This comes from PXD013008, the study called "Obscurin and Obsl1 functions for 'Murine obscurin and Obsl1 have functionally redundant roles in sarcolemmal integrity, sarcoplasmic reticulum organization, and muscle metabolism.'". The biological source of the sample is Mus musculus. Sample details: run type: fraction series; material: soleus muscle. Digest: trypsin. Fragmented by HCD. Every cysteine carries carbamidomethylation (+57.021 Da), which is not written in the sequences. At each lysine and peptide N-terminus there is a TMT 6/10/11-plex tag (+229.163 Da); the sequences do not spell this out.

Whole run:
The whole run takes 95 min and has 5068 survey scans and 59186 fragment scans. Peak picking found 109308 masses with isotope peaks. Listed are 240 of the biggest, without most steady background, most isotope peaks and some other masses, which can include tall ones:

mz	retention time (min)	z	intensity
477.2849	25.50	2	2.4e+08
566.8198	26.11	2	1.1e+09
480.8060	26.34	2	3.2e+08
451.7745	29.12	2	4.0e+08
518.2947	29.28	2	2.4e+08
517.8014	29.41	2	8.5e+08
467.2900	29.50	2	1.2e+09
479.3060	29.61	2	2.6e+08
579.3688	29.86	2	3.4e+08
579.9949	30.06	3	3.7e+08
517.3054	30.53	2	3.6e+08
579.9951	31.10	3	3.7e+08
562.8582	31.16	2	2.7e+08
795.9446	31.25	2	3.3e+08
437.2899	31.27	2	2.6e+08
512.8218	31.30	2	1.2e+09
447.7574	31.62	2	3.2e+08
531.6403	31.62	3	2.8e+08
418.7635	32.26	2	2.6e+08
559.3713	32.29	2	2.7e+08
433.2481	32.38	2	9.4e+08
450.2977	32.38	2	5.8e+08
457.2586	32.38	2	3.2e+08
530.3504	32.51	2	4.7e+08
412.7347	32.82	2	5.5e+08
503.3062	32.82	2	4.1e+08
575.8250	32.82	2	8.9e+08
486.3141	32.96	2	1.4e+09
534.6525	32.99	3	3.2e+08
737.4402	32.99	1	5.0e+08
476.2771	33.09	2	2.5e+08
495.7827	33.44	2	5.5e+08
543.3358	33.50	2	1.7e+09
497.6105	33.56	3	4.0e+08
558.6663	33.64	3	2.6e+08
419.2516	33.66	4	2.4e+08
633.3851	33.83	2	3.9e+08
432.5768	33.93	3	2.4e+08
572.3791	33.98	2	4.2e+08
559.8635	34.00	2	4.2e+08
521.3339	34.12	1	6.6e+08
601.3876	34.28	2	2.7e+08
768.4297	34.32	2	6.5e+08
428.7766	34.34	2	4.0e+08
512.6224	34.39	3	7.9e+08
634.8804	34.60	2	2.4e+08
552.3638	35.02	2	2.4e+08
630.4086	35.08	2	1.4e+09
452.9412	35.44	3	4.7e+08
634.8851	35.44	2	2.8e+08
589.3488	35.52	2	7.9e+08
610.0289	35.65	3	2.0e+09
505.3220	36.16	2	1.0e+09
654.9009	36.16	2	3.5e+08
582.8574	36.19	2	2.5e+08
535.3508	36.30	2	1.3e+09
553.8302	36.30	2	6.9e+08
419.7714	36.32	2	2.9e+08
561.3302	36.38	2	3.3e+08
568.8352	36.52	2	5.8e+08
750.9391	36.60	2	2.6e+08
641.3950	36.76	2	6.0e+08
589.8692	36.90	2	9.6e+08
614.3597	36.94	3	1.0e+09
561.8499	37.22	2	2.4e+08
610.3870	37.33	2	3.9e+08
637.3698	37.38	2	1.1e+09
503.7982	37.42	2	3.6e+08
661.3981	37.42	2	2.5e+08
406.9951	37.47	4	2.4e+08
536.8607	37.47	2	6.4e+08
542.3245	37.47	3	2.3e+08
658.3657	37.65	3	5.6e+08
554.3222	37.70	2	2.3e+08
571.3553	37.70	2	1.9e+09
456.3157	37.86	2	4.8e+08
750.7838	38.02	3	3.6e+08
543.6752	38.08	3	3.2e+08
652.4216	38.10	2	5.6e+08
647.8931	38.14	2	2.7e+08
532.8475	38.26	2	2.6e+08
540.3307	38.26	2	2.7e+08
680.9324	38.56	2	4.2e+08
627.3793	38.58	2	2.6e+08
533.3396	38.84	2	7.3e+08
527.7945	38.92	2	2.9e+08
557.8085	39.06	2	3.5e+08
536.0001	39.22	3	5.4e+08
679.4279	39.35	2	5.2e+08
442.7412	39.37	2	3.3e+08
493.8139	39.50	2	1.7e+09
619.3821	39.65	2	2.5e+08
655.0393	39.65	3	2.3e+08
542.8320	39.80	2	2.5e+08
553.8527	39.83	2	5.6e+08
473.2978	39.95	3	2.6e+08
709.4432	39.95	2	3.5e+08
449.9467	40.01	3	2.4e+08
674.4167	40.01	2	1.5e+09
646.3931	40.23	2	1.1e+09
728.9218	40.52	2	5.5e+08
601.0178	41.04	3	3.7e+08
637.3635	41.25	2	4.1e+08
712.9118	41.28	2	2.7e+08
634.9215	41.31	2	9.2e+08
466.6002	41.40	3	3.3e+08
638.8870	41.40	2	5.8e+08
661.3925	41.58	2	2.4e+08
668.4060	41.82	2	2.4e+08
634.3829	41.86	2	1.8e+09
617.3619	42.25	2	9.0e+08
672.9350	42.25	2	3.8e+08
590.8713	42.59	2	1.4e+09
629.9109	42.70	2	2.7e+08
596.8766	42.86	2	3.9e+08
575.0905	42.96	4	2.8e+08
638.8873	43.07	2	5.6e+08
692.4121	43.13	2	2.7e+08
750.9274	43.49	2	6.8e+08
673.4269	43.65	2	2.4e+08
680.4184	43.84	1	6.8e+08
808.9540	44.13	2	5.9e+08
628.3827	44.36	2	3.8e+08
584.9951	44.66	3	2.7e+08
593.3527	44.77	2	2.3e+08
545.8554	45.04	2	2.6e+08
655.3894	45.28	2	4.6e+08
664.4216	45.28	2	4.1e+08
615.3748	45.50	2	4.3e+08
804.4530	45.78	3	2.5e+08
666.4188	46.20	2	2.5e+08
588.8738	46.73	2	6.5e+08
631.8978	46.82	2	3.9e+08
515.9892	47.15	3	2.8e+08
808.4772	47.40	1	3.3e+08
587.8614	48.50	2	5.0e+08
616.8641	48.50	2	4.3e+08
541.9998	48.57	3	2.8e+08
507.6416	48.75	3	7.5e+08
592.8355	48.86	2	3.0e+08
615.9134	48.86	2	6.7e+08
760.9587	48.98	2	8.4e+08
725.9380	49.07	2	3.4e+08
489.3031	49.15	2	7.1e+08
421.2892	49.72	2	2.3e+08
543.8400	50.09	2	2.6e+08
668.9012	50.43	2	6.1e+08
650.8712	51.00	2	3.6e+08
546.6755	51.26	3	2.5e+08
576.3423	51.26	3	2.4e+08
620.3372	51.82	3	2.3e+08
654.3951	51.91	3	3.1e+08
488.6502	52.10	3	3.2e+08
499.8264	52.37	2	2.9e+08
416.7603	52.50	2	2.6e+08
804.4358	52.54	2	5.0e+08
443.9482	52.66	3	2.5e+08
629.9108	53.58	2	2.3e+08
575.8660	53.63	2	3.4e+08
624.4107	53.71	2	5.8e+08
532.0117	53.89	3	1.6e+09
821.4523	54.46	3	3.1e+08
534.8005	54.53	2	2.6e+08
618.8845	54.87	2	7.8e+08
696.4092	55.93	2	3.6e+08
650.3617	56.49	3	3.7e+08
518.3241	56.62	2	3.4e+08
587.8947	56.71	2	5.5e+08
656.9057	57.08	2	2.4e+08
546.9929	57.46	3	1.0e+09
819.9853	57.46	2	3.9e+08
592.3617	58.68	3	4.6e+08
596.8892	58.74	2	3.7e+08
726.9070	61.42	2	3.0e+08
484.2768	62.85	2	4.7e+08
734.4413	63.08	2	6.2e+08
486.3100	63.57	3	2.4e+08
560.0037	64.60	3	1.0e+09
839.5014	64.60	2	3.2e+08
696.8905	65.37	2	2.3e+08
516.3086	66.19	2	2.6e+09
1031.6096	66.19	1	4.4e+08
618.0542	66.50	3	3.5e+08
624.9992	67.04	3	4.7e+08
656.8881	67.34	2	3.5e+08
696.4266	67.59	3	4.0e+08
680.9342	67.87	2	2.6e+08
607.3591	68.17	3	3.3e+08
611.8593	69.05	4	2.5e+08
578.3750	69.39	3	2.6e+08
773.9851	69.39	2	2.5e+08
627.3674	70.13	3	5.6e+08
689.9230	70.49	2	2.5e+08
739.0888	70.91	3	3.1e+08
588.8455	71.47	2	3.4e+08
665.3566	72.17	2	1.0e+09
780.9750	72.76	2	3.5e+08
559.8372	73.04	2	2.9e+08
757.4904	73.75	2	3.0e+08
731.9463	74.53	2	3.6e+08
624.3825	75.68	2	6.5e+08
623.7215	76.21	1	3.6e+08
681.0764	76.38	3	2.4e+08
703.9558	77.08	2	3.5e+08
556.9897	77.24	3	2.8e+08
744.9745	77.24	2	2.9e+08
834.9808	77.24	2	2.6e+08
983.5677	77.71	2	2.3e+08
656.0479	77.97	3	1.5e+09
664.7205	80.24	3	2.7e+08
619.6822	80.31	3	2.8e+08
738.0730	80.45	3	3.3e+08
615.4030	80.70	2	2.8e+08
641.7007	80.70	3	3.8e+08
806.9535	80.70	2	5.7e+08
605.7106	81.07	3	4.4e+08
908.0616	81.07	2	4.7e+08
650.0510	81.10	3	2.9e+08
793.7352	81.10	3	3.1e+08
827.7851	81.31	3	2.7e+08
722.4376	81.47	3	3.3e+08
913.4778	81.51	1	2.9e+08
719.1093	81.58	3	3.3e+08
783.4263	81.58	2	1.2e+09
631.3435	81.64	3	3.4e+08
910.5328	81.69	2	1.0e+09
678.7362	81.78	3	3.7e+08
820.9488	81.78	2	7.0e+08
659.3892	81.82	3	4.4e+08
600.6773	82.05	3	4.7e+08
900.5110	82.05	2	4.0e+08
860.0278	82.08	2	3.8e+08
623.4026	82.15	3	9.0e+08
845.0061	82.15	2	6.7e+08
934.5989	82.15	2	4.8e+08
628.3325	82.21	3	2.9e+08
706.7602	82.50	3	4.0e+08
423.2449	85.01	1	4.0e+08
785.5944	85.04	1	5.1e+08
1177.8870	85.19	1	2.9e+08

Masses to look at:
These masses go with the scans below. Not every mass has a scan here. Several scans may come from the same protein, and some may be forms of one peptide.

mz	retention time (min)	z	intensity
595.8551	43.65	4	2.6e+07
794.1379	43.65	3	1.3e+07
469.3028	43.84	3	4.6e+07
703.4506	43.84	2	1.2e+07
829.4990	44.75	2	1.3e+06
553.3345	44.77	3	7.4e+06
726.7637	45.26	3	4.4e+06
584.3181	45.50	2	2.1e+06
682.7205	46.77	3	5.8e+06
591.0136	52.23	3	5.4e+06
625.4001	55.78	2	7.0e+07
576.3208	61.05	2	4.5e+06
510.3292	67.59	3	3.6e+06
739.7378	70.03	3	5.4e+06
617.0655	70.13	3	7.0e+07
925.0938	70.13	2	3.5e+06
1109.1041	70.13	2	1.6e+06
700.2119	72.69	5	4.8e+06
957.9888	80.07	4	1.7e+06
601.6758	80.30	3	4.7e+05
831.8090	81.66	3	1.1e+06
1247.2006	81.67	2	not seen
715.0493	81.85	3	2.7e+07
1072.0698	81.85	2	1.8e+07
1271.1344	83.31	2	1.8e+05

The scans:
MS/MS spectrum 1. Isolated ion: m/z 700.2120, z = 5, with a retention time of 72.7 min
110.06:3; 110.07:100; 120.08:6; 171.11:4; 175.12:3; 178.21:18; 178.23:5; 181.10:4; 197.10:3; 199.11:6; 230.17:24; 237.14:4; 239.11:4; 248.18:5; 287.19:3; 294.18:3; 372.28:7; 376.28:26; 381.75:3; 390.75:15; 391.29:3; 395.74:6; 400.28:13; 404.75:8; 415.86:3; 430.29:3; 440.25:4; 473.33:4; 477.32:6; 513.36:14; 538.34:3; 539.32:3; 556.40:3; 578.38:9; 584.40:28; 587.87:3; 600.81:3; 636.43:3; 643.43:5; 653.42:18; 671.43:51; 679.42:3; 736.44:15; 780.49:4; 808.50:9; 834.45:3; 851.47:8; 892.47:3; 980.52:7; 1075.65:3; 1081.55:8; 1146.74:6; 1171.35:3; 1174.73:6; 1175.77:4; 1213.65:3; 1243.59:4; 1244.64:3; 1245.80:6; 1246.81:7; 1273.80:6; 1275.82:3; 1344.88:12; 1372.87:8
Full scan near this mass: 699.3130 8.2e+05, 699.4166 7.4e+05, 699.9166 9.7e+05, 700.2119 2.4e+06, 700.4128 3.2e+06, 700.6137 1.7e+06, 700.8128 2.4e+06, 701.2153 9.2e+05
Putative IDs:
- GILASHVPTLQVLRPGLVVVHTEDGTTTK (prob. 0.99)
Peak assignments: imm H = 110.07 | GL internal = 171.11 | PT-H2O internal = 181.10 | PT internal = 199.11 | whole tag = 230.17 | HV internal = 237.14 | HT internal = 239.11 | b1 = 287.19 | a2 = 372.28 | y1 = 376.28 | b6-H2O++ = 395.74 | b2 = 400.28 | b6++ = 404.75 | PTLQ internal = 440.25 | y2 = 477.32 | b3 = 513.36 | PTLQV internal = 539.32 | a4 = 556.40 | y3 = 578.38 | b4 = 584.40 | y9-H2O++ = 600.81 | a5 = 643.43 | b5-H2O = 653.42 | b5 = 671.43 | y4 = 679.42 | y5 = 736.44 | a6 = 780.49 | b6 = 808.50 | y6-NH3 = 834.45 | y6 = 851.47 | y7 = 980.52 | y8 = 1081.55

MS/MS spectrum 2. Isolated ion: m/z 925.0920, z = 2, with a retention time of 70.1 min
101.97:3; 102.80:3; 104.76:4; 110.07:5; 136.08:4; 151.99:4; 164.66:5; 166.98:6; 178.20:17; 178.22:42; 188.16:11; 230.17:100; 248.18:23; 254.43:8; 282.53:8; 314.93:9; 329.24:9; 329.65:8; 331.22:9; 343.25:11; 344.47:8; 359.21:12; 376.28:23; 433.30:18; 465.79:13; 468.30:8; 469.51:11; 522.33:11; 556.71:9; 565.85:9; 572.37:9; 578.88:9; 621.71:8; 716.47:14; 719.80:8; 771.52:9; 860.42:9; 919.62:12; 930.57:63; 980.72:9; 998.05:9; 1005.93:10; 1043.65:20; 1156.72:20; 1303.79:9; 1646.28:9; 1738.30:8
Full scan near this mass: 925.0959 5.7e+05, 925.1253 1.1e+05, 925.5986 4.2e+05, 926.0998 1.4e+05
Putative IDs:
- EKVDLLFLGK (prob. 0.99)
Peak assignments: whole tag = 230.17 | a1 = 331.22 | b1 = 359.21 | y1 = 376.28 | y2 = 433.30 | b5++ = 522.33 | b6++ = 578.88 | b2 = 716.47 | y6 = 919.62 | b4 = 930.57 | b5 = 1043.65 | b6 = 1156.72 | b7 = 1303.79

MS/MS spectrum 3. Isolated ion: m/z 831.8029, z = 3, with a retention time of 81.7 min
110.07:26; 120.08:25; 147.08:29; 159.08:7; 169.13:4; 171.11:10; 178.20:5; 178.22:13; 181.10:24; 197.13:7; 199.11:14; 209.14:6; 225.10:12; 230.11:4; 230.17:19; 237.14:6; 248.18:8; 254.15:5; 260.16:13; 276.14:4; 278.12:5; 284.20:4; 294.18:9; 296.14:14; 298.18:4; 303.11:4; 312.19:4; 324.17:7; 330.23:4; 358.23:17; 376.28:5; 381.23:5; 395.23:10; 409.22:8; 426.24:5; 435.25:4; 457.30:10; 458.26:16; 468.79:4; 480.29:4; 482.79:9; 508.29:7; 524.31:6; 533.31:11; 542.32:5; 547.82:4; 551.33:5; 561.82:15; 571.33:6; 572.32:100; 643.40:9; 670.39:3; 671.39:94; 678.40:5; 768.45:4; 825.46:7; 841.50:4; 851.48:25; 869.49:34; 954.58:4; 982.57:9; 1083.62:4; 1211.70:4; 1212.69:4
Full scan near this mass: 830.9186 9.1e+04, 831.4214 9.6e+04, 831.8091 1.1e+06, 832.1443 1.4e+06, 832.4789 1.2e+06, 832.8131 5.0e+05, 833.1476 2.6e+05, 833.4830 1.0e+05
Putative IDs:
- QVDVPTLTGAFGILASHVPTLQ (prob. 0.99)
Peak assignments: imm H = 110.07 | imm F = 120.08 | y1 = 147.08 | TG internal = 159.08 | VP-CO internal = 169.13 | GI internal = 171.11 | PT-H2O internal = 181.10 | VP internal = 197.13 | PT internal = 199.11 | HV-CO internal = 209.14 | SH internal = 225.10 | TGA internal = 230.11 | whole tag = 230.17 | HV internal = 237.14 | y2 = 260.16 | ASH-H2O internal = 278.12 | GIL internal = 284.20 | PTL-H2O internal = 294.18 | ASH internal = 296.14 | VPT internal = 298.18 | PTL internal = 312.19 | SHV internal = 324.17 | a1 = 330.23 | b1 = 358.23 | LASH internal = 409.22 | b2 = 457.30 | y4 = 458.26 | b3 = 572.32 | a4 = 643.40 | b4 = 671.39 | b5 = 768.45 | a6 = 841.50 | b6-H2O = 851.48 | b6 = 869.49 | a7 = 954.58 | b7 = 982.57 | b8 = 1083.62

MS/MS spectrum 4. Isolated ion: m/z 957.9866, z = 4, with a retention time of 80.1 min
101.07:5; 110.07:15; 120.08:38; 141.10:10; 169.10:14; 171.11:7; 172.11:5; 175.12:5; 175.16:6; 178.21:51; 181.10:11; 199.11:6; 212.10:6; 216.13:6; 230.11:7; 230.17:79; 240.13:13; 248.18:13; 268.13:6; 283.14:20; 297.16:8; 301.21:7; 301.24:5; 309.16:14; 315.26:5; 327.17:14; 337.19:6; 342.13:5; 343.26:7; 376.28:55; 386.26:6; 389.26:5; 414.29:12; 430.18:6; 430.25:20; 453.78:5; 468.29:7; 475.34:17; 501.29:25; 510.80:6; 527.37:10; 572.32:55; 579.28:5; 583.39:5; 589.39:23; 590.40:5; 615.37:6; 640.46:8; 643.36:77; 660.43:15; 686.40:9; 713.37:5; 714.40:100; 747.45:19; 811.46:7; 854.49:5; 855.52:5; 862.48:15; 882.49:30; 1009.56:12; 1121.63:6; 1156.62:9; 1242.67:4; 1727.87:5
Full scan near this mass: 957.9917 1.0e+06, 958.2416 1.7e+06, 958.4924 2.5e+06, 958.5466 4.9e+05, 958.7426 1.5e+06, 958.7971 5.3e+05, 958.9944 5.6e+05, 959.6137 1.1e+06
Putative IDs:
- AEAAAAPAPAAGPGQM[Oxidation]SFTFASPTQVFFDSANVK (prob. 0.55)
- AEAAAAPAPAAGP[Oxidation]GQMSFTFASPTQVFFDSANVK (prob. 0.40)
Peak assignments (top candidate): imm Q = 101.07 | imm F = 120.08 | AP-CO internal = 141.10 | AP internal = 169.10 | PT-CO internal = 171.11 | PT-H2O internal = 181.10 | PT internal = 199.11 | GPG internal = 212.10 | TQ internal = 230.11 | whole tag = 230.17 | AAP internal = 240.13 | PGQ internal = 283.14 | PAAG internal = 297.16 | b1 = 301.21 | PTQ-H2O internal = 309.16 | PTQ internal = 327.17 | APAP internal = 337.19 | y1 = 376.28 | PGQM[Oxidation] internal = 430.18 | b2 = 430.25 | y2 = 475.34 | b3 = 501.29 | b4 = 572.32 | y3 = 589.39 | a5 = 615.37 | b5 = 643.36 | y4 = 660.43 | a6 = 686.40 | b6 = 714.40 | y5 = 747.45 | b7 = 811.46 | a8 = 854.49 | y6 = 862.48 | b8 = 882.49 | y7 = 1009.56 | b11 = 1121.63 | y8 = 1156.62

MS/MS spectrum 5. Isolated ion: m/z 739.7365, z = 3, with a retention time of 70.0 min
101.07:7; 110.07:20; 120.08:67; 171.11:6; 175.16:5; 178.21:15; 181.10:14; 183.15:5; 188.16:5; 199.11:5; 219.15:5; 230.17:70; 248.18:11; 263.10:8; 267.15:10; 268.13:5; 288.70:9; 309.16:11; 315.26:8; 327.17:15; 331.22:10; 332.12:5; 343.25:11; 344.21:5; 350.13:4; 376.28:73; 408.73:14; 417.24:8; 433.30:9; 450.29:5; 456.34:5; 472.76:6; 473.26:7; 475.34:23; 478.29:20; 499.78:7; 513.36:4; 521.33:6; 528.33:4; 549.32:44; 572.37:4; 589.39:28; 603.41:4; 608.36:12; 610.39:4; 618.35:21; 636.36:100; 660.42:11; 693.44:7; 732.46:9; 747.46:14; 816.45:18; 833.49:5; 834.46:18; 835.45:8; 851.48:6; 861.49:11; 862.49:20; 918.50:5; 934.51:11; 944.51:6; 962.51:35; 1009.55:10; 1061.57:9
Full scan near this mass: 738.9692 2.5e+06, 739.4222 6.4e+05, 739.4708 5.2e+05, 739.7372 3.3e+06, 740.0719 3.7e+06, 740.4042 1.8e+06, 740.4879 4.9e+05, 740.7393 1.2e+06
Putative IDs:
- TFASPTQVFFDSANVK (prob. 0.99)
Peak assignments: imm Q = 101.07 | imm F = 120.08 | PT-CO internal = 171.11 | PT-H2O internal = 181.10 | PT internal = 199.11 | whole tag = 230.17 | FD internal = 263.10 | PTQ-H2O internal = 309.16 | PTQ internal = 327.17 | b1 = 331.22 | FDS-H2O internal = 332.12 | FDS internal = 350.13 | y1 = 376.28 | a2 = 450.29 | y2 = 475.34 | b2 = 478.29 | a3 = 521.33 | b3 = 549.32 | y3-NH3 = 572.37 | y3 = 589.39 | a4 = 608.36 | b4-H2O = 618.35 | b4 = 636.36 | y4 = 660.42 | y5 = 747.46 | b6-H2O = 816.45 | b6 = 834.46 | y6 = 862.49 | a7 = 934.51 | b7-H2O = 944.51 | b7 = 962.51 | y7 = 1009.55 | b8 = 1061.57

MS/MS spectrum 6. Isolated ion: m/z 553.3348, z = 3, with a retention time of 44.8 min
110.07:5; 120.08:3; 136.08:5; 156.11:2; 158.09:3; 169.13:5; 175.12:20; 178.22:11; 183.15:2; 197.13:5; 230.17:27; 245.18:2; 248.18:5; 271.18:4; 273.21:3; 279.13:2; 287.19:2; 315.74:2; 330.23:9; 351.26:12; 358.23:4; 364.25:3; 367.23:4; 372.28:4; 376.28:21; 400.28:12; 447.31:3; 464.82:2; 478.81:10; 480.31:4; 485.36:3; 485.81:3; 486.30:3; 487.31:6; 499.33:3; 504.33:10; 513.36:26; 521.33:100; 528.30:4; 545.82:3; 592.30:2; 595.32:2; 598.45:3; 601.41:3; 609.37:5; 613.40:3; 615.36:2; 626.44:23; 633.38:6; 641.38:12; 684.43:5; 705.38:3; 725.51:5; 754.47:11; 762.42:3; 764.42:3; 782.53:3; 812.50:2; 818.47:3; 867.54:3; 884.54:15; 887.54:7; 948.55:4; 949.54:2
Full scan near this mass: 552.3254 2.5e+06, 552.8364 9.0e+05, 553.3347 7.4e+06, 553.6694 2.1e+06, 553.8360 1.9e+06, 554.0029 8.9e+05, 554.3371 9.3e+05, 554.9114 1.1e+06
Putative IDs:
- GIILVGNEEQK (prob. 0.99)
Peak assignments: whole tag = 230.17 | b1 = 287.19 | a2 = 372.28 | y1 = 376.28 | b2 = 400.28 | a3 = 485.36 | y2-NH3 = 487.31 | y2 = 504.33 | b3 = 513.36 | a4 = 598.45 | y3-H2O = 615.36 | b4 = 626.44 | y3 = 633.38 | y4 = 762.42 | b6 = 782.53

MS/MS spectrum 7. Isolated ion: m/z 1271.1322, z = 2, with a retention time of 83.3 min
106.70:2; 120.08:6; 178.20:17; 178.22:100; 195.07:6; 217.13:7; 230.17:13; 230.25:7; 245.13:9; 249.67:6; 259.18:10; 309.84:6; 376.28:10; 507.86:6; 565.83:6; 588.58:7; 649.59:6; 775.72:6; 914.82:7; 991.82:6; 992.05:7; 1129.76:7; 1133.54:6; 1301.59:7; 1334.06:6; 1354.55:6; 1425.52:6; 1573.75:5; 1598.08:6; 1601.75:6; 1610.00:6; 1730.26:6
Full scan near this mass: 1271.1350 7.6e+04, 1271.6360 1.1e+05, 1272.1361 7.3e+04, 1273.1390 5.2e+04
Putative IDs: no reliable match

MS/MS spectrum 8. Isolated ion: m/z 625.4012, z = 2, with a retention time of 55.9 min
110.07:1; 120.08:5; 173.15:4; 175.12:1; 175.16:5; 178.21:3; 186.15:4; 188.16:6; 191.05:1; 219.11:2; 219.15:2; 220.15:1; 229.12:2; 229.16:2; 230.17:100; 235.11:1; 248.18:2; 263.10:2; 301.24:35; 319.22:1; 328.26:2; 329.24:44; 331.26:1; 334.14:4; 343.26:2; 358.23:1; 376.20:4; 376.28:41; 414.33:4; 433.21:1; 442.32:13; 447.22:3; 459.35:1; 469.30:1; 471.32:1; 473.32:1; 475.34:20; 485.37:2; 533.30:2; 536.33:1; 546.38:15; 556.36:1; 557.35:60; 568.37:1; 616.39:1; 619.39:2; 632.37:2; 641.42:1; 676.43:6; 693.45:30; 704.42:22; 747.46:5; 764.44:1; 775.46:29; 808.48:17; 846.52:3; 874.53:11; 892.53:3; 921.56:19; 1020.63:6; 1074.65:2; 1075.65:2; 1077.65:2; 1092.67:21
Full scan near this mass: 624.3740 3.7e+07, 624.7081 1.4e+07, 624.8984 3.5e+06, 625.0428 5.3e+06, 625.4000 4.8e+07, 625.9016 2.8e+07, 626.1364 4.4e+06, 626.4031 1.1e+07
Putative IDs:
- VIDFAVK (prob. 0.99)
Peak assignments: imm F = 120.08 | FA internal = 219.11 | ID internal = 229.12 | whole tag = 230.17 | DF-CO internal = 235.11 | DF internal = 263.10 | a1 = 301.24 | b1 = 329.24 | DFA internal = 334.14 | y1 = 376.28 | a2 = 414.33 | DFAV internal = 433.21 | b2 = 442.32 | y2 = 475.34 | y3 = 546.38 | b3 = 557.35 | y4-NH3 = 676.43 | y4 = 693.45 | b4 = 704.42 | a5 = 747.46 | b5 = 775.46 | y5 = 808.48 | a6 = 846.52 | b6 = 874.53 | y6 = 921.56

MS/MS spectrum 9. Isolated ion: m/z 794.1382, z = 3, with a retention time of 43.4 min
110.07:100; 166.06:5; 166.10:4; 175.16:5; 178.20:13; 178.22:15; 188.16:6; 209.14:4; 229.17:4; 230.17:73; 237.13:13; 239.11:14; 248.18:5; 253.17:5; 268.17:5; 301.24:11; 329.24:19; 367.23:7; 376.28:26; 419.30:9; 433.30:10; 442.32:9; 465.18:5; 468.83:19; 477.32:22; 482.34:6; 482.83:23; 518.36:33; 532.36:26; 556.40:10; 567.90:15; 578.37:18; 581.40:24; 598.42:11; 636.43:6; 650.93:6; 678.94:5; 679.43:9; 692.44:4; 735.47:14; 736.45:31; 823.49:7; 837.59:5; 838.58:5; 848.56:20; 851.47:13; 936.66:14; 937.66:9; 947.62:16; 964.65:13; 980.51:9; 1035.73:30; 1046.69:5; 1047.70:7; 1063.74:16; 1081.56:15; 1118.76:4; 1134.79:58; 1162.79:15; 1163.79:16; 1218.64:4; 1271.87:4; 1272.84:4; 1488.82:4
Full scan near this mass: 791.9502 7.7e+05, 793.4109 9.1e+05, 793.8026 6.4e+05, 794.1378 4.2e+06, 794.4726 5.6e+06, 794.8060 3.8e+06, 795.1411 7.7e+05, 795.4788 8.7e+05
Relative to scan 1, the neutral mass is about 1116.63 Da lighter. Recurring here: scan 1's y1, y2, y3, y4, y5, y6, y7 and y8.
Putative IDs:
- VLRPGLVVVHTEDGTTTK (prob. 0.99)
Peak assignments: imm H = 110.07 | VH-CO internal = 209.14 | whole tag = 230.17 | VH internal = 237.13 | HT internal = 239.11 | PGL internal = 268.17 | a1 = 301.24 | b1 = 329.24 | PGLV internal = 367.23 | y1 = 376.28 | b6++ = 433.30 | b2 = 442.32 | y2 = 477.32 | b7++ = 482.83 | b8++ = 532.36 | y3 = 578.37 | b3-NH3 = 581.40 | b3 = 598.42 | y4 = 679.43 | b11-NH3++ = 692.44 | b5-NH3 = 735.47 | y5 = 736.45 | b6-NH3 = 848.56 | y6 = 851.47 | b7-NH3 = 947.62 | b7 = 964.65 | y7 = 980.51 | b8-NH3 = 1046.69 | b8-NH3 isotope = 1047.70 | y8 = 1081.56 | a9 = 1134.79 | b9 = 1162.79 | b9 isotope = 1163.79

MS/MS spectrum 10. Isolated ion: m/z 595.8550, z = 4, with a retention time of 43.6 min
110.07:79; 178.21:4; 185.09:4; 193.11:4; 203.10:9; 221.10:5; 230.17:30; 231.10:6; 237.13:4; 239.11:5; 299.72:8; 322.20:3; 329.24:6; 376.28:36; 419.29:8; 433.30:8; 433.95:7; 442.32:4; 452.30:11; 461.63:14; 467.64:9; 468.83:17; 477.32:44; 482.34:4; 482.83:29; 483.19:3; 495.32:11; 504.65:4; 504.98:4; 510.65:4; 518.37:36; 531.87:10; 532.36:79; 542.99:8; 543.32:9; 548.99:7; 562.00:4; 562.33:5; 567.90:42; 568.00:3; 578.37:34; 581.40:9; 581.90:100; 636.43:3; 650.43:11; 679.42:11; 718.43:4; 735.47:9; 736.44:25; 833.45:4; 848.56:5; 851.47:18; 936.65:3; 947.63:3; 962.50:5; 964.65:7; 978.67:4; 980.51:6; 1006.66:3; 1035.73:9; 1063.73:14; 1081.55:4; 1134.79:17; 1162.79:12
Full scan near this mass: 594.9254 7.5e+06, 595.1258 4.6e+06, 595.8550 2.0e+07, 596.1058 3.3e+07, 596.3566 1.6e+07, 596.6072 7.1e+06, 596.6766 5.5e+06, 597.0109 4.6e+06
Same neutral mass as scan 9, in a different charge state and at about the same time. The peaks in common include that scan's y1, y2, y3, y4, y5, y6, y7 and y8.
Putative IDs:
- VLRPGLVVVHTEDGTTTK (prob. 0.99)
Peak assignments: imm H = 110.07 | TT-H2O internal = 185.09 | TT internal = 203.10 | HT-H2O internal = 221.10 | whole tag = 230.17 | TE internal = 231.10 | VH internal = 237.13 | HT internal = 239.11 | b3++ = 299.72 | b1 = 329.24 | y1 = 376.28 | b6++ = 433.30 | b10+++ = 433.95 | b2 = 442.32 | b11+++ = 467.64 | y2 = 477.32 | b7++ = 482.83 | HTED internal = 483.19 | b12+++ = 510.65 | b8++ = 532.36 | b13+++ = 548.99 | b14+++ = 568.00 | y3 = 578.37 | b3-NH3 = 581.40 | b9++ = 581.90 | b10++ = 650.43 | y4 = 679.42 | y5-H2O = 718.43 | b5-NH3 = 735.47 | y5 = 736.44 | y6-H2O = 833.45 | b6-NH3 = 848.56 | y6 = 851.47 | a7 = 936.65 | b7-NH3 = 947.63 | y7-H2O = 962.50 | b7 = 964.65 | y7 = 980.51 | b8 = 1063.73 | y8 = 1081.55 | a9 = 1134.79 | b9 = 1162.79

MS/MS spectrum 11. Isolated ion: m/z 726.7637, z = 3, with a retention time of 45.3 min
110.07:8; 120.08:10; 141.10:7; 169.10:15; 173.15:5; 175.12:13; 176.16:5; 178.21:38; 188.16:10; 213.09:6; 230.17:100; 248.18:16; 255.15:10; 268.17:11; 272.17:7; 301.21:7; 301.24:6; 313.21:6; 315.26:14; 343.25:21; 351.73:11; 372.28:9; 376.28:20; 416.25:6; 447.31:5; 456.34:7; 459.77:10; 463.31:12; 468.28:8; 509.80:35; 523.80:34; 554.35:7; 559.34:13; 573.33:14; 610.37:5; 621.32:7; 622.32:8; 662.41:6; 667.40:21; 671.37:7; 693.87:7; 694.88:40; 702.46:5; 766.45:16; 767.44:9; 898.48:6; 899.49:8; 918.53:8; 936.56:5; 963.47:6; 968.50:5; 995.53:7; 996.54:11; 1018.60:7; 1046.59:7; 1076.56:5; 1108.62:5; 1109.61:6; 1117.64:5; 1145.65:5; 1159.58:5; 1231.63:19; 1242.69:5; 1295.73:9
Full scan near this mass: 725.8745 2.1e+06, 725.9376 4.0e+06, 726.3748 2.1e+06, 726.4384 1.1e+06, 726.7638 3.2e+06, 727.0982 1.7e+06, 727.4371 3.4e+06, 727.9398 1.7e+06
Putative IDs:
- KDESQVPAVVGFSK (prob. 0.99)
Peak assignments: imm F = 120.08 | whole tag = 230.17 | VPA internal = 268.17 | b2++ = 351.73 | y1 = 376.28 | b3++ = 416.25 | b4++ = 459.77 | y2 = 463.31 | b5++ = 523.80 | b6++ = 573.33 | y3 = 610.37 | y4 = 667.40 | b2 = 702.46 | y5 = 766.45 | b4 = 918.53 | y7 = 936.56 | b5 = 1046.59 | b6 = 1145.65 | b7 = 1242.69 | b8-H2O = 1295.73

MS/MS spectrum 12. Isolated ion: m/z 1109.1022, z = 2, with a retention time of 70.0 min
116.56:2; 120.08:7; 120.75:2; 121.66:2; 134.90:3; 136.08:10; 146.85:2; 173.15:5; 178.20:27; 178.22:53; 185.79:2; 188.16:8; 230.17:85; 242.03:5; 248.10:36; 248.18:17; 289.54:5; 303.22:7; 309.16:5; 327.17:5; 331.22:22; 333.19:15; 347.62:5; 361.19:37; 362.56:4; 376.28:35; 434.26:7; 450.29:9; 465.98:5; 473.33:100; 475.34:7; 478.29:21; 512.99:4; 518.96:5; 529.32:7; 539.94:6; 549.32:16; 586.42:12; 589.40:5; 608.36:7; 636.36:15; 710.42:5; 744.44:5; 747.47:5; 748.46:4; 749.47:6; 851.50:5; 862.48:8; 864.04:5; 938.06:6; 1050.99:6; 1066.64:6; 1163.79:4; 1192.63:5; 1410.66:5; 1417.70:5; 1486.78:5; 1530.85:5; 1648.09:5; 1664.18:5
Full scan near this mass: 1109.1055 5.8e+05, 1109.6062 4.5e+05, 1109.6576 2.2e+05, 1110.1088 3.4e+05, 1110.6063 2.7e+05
Same neutral mass as scan 5, in a different charge state and at about the same time. The peaks in common include that scan's b2, b3, b4, y1, y2, y3, y5 and y6.
Putative IDs:
- TFASPTQVFFDSANVK (prob. 0.99)
Peak assignments: imm F = 120.08 | whole tag = 230.17 | a1 = 303.22 | PTQ-H2O internal = 309.16 | PTQ internal = 327.17 | b1 = 331.22 | y1 = 376.28 | a2 = 450.29 | y2 = 475.34 | b2 = 478.29 | b3 = 549.32 | y3 = 589.40 | a4 = 608.36 | b4 = 636.36 | y5 = 747.47 | y6 = 862.48

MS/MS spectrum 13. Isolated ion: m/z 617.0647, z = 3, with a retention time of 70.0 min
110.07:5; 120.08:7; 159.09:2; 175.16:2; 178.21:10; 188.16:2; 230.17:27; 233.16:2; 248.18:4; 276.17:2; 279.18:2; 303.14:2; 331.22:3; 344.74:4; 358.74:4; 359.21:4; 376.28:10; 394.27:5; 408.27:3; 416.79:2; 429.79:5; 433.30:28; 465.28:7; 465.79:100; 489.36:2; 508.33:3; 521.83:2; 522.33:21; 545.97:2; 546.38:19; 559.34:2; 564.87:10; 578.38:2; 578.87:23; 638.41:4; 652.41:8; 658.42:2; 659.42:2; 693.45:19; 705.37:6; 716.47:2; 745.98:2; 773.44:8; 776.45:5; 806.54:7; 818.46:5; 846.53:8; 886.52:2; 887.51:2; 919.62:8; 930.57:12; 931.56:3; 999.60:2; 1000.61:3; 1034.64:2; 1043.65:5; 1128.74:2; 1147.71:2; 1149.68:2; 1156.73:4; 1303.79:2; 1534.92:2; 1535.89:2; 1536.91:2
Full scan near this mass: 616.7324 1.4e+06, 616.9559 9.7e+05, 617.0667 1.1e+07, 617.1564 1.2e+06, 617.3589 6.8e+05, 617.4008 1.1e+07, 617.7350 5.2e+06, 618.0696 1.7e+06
Same neutral mass as scan 2, in a different charge state and at about the same time. Shared peaks include that scan's b5, b5++, b6, b6++, b7, y1, y2 and y6.
Putative IDs:
- EKVDLLFLGK (prob. 0.99)
Peak assignments: imm F = 120.08 | whole tag = 230.17 | a1 = 331.22 | b2++ = 358.74 | b1 = 359.21 | y1 = 376.28 | b3++ = 408.27 | y2 = 433.30 | b4++ = 465.79 | b5++ = 522.33 | y3 = 546.38 | b6++ = 578.87 | b7++ = 652.41 | y4 = 693.45 | b2 = 716.47 | y9++ = 745.98 | y5 = 806.54 | y6 = 919.62 | b4 = 930.57 | y7 = 1034.64 | b5 = 1043.65 | a6 = 1128.74 | b6 = 1156.73 | b7 = 1303.79

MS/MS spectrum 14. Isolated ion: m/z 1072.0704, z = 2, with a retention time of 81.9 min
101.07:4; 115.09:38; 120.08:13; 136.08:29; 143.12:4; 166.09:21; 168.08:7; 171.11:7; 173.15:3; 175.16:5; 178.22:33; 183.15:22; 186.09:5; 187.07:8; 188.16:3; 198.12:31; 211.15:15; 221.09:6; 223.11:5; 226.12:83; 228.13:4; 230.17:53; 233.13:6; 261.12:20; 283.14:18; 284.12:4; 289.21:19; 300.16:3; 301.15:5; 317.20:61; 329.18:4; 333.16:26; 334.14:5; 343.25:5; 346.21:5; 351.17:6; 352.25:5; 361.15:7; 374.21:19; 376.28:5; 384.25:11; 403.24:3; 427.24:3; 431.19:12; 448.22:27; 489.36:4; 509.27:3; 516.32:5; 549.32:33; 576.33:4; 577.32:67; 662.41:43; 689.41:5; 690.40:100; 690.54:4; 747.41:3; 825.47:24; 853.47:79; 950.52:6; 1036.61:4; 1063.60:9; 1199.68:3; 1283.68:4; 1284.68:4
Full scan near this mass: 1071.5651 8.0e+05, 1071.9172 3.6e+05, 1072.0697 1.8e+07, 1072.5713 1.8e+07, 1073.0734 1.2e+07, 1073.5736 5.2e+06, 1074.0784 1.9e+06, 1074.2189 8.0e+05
Putative IDs:
- SPYLYPLYGLGELPQGF (prob. 0.99)
Peak assignments: imm Q = 101.07 | imm F = 120.08 | imm Y = 136.08 | GL-CO internal = 143.12 | y1 = 166.09 | GL internal = 171.11 | PL-CO internal = 183.15 | QG internal = 186.09 | GE internal = 187.07 | PQ-CO internal = 198.12 | PL internal = 211.15 | YG internal = 221.09 | y2 = 223.11 | PQ internal = 226.12 | GLG internal = 228.13 | whole tag = 230.17 | PY-CO internal = 233.13 | PY internal = 261.12 | PQG internal = 283.14 | a1 = 289.21 | LGE internal = 300.16 | b1 = 317.20 | y3-H2O = 333.16 | y3-NH3 = 334.14 | y3 = 351.17 | PYL internal = 374.21 | y4-NH3 = 431.19 | y4 = 448.22 | a3 = 549.32 | b3 = 577.32 | a4 = 662.41 | b4 = 690.40 | PYLYPL internal = 747.41 | a5 = 825.47 | b5 = 853.47 | b6 = 950.52 | b7 = 1063.60 | b9 = 1283.68 | b9 isotope = 1284.68

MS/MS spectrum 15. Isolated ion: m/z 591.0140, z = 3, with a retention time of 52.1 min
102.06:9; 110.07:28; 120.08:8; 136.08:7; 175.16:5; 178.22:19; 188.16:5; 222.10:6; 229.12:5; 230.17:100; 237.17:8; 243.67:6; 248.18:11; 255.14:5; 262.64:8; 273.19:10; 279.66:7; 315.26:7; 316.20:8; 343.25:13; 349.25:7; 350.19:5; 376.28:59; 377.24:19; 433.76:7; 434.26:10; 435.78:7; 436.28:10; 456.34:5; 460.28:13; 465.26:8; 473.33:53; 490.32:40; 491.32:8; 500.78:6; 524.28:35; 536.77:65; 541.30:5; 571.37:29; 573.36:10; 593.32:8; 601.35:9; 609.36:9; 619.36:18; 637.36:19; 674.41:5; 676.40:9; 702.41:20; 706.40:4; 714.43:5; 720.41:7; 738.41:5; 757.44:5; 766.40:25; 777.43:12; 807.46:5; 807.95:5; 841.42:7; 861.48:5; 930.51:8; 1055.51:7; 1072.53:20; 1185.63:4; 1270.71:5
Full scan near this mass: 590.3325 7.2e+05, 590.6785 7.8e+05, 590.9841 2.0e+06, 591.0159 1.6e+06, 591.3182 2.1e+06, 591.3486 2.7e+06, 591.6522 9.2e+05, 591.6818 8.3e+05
Putative IDs:
- GRDWNVDLIPK (prob. 0.99)
Peak assignments: whole tag = 230.17 | y2++ = 237.17 | b3++ = 279.66 | y1 = 376.28 | y2 = 473.33 | b7++ = 536.77 | b3-NH3 = 541.30 | b8++ = 593.32 | b5-NH3 = 841.42 | b7-NH3 = 1055.51 | b7 = 1072.53 | b8 = 1185.63
Looks chimeric with: FM[Oxidation]IELDGTENK (3+, m/z 590.98): y2 = 490.32 | b2 = 524.28 | y3 = 619.36 | b3 = 637.36 | y4 = 720.41 | b4 = 766.40 | y5 = 777.43

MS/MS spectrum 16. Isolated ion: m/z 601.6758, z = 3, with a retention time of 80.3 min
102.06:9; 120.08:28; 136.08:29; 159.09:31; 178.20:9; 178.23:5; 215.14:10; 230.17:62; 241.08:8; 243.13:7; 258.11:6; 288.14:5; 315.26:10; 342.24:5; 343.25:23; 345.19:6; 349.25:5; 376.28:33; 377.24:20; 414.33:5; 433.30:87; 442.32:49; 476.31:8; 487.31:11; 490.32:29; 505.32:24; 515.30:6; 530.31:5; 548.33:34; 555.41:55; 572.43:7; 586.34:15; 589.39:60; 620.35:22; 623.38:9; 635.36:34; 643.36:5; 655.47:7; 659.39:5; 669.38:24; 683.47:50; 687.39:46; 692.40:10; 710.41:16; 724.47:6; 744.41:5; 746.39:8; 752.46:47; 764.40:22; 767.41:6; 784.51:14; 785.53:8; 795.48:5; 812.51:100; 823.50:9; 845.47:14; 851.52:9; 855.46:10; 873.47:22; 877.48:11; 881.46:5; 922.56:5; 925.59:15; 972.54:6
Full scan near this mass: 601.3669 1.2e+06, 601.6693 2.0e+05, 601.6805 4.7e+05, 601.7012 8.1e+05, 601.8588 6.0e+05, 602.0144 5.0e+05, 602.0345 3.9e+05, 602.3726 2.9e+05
Putative IDs:
- FLVYVANFDEK (prob. 0.99)
Peak assignments: imm E = 102.06 | imm F = 120.08 | imm Y = 136.08 | whole tag = 230.17 | a1 = 349.25 | y1 = 376.28 | b1 = 377.24 | y2-H2O = 487.31 | b2 = 490.32 | y2 = 505.32 | b3 = 589.39 | y3 = 620.35 | b4 = 752.46 | y4 = 767.41 | b5 = 851.52 | y5 = 881.46 | b6 = 922.56

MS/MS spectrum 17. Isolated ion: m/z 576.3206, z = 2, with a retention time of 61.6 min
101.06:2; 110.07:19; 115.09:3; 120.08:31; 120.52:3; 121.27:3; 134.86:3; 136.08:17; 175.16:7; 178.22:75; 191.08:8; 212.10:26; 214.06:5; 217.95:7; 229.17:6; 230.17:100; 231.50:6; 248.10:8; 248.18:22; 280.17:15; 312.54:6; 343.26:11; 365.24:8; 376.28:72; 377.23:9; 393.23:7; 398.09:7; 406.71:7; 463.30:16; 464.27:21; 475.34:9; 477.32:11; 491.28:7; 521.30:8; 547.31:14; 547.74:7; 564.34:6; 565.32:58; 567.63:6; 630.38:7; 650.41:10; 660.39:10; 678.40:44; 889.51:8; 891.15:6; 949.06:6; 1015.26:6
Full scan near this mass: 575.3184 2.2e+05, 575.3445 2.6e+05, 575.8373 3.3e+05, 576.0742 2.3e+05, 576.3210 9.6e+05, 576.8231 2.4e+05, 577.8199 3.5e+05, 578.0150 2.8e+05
Putative IDs:
- YATLPNIM (prob. 0.95)
Peak assignments: imm Y = 136.08 | whole tag = 230.17 | a1 = 365.24 | b1 = 393.23 | b2 = 464.27 | b3-H2O = 547.31 | b3 = 565.32 | a4 = 650.41 | b4-H2O = 660.39 | b4 = 678.40 | b6 = 889.51

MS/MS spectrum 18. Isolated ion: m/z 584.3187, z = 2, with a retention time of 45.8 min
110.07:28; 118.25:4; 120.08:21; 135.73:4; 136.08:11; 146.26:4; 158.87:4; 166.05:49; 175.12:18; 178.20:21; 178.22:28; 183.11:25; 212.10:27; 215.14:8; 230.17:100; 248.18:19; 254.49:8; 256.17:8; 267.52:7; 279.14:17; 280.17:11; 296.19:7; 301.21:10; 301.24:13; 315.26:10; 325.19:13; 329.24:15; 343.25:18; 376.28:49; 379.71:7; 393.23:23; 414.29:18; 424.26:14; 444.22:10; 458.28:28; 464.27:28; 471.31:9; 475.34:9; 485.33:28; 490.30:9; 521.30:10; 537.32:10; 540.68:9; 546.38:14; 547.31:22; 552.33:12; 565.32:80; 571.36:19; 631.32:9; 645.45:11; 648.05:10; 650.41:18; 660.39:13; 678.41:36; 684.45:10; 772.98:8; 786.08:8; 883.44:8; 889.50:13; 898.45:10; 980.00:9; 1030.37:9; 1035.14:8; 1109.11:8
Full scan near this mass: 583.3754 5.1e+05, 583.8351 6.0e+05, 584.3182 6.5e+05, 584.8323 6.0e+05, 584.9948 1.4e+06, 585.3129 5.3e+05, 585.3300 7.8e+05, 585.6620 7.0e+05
Compared with scan 17, this peptide measures about 16.00 Da heavier. Shared peaks include that scan's b1, b2, b3, b4 and b6.
Putative IDs:
- YATLPNIM[Oxidation] (prob. 0.99)
Peak assignments: imm Y = 136.08 | y1 = 166.05 | y2-CH4SO = 215.14 | whole tag = 230.17 | y2 = 279.14 | LPN internal = 325.19 | b1 = 393.23 | b2 = 464.27 | a3 = 537.32 | b3-H2O = 547.31 | b3 = 565.32 | a4 = 650.41 | b4-H2O = 660.39 | b4 = 678.41 | b6 = 889.50

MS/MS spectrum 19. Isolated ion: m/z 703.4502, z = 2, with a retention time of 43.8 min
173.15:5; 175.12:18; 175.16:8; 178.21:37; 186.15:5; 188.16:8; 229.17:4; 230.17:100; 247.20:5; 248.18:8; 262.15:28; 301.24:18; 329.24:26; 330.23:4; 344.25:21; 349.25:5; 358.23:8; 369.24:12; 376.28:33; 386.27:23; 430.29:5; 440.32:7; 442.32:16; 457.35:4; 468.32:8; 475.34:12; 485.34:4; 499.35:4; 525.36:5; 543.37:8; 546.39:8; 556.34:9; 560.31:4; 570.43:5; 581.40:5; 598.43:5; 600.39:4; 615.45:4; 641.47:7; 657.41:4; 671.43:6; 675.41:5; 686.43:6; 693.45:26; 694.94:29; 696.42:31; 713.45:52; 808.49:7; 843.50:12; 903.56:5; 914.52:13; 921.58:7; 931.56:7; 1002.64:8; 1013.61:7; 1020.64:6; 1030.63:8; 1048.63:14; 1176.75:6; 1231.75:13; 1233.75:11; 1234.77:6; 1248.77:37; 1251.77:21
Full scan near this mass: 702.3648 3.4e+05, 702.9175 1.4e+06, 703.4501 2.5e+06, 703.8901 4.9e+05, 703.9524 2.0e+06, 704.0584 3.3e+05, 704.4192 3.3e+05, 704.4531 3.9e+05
Relative to scan 8, the neutral mass is about 156.10 Da heavier. Shared peaks include that scan's y1, y2, y3, y4, y5 and y6. Moved by the same mass: that scan's b1 to 485.34 (b2 here), b2 to 598.43 (b3 here), b3 to 713.45 (b4 here), b5 to 931.56 (b6 here), b6 to 1030.63 (b7 here).
Putative IDs:
- RVIDFAVK (prob. 0.99)
Peak assignments: whole tag = 230.17 | y1 = 376.28 | b1 = 386.27 | a2 = 457.35 | b2-NH3 = 468.32 | y2 = 475.34 | b2 = 485.34 | y3 = 546.39 | a3 = 570.43 | b3-NH3 = 581.40 | b3 = 598.43 | y4 = 693.45 | parent-NH3++ = 694.94 | b4-NH3 = 696.42 | b4 = 713.45 | y5 = 808.49 | b5-NH3 = 843.50 | y6-H2O = 903.56 | b6-NH3 = 914.52 | y6 = 921.58 | b6 = 931.56 | a7 = 1002.64 | b7-NH3 = 1013.61 | y7 = 1020.64 | b7 = 1030.63

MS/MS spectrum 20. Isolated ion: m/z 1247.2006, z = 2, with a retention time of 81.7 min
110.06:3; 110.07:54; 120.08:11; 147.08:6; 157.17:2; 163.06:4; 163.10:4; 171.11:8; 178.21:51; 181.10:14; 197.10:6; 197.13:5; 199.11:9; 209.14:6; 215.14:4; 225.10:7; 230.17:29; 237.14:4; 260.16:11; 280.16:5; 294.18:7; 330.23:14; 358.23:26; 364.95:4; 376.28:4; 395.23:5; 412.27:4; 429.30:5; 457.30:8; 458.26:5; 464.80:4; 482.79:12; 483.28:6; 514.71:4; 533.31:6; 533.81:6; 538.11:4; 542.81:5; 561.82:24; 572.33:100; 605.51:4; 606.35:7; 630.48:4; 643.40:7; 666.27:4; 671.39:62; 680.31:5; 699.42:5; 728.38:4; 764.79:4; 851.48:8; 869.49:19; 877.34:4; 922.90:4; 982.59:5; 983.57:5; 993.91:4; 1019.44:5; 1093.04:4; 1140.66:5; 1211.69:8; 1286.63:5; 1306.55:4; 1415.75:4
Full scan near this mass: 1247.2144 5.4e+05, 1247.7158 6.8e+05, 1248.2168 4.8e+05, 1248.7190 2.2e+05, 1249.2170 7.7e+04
The same neutral mass as scan 3, at another charge and at about the same time. The peaks in common include scan 3's b2, b3, b4, b6, b7, y1, y2 and y4.
Putative IDs:
- QVDVPTLTGAFGILASHVPTLQ (prob. 0.99)
Peak assignments: imm H = 110.07 | imm F = 120.08 | y1 = 147.08 | GI internal = 171.11 | PT-H2O internal = 181.10 | SH-CO internal = 197.10 | VP internal = 197.13 | PT internal = 199.11 | HV-CO internal = 209.14 | TL internal = 215.14 | SH internal = 225.10 | whole tag = 230.17 | HV internal = 237.14 | y2 = 260.16 | a1 = 330.23 | b1 = 358.23 | a2 = 429.30 | b2 = 457.30 | y4 = 458.26 | b3 = 572.33 | a4 = 643.40 | b4 = 671.39 | b6-H2O = 851.48 | b6 = 869.49 | b7 = 982.59 | b9 = 1140.66 | b10 = 1211.69 | b12 = 1415.75

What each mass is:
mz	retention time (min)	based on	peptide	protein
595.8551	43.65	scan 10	VLRPGLVVVHTEDGTTTK	Atp5f1d
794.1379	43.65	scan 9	VLRPGLVVVHTEDGTTTK	Atp5f1d
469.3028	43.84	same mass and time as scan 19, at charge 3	RVIDFAVK	Etfb
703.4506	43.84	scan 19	RVIDFAVK	Etfb
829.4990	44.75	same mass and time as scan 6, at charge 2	GIILVGNEEQK	Acad9
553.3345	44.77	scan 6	GIILVGNEEQK	Acad9
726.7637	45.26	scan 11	KDESQVPAVVGFSK	Nid1
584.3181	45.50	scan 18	YATLPNIM[Oxidation]	Etfb
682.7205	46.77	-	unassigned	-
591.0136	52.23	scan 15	GRDWNVDLIPK	Gdi2 (or a close relative)
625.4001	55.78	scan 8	VIDFAVK	Etfb
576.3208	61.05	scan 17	YATLPNIM	Etfb
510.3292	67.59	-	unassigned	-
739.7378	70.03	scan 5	TFASPTQVFFDSANVK	Atp5f1d
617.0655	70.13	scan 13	EKVDLLFLGK	Etfb
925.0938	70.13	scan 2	EKVDLLFLGK	Etfb
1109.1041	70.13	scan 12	TFASPTQVFFDSANVK	Atp5f1d
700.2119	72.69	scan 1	GILASHVPTLQVLRPGLVVVHTEDGTTTK	Atp5f1d
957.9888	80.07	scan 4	AEAAAAPAPAAGPGQM[Oxidation]SFTFASPTQVFFDSANVK (site uncertain)	Atp5f1d
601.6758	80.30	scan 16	FLVYVANFDEK	Gdi2
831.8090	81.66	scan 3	QVDVPTLTGAFGILASHVPTLQ	Atp5f1d
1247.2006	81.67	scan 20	QVDVPTLTGAFGILASHVPTLQ	Atp5f1d
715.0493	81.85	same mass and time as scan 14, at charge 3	SPYLYPLYGLGELPQGF	Gdi2 (or a close relative)
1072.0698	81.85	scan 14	SPYLYPLYGLGELPQGF	Gdi2 (or a close relative)
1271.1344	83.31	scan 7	unassigned	-

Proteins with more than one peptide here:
- Scans 1, 3, 4, 5, 9, 10, 12 and 20: 5 peptides of ATP synthase F(1) complex subunit delta, mitochondrial (Atp5f1d, Q9D3D9). These scans cover residues 23-96 of its 168 residues.
- Scans 2, 8, 13, 17, 18 and 19: 4 peptides of Electron transfer flavoprotein subunit beta (Etfb, Q9DCW4). These scans cover residues 12-19, 115-124 and 192-199 of its 255 residues.
- Scans 14, 15 and 16: 3 peptides of Rab GDP dissociation inhibitor beta (Gdi2, Q61598). These scans cover residues 69-79, 143-153 and 222-238 of its 445 residues. 2 of the peptides could also come from a close relative.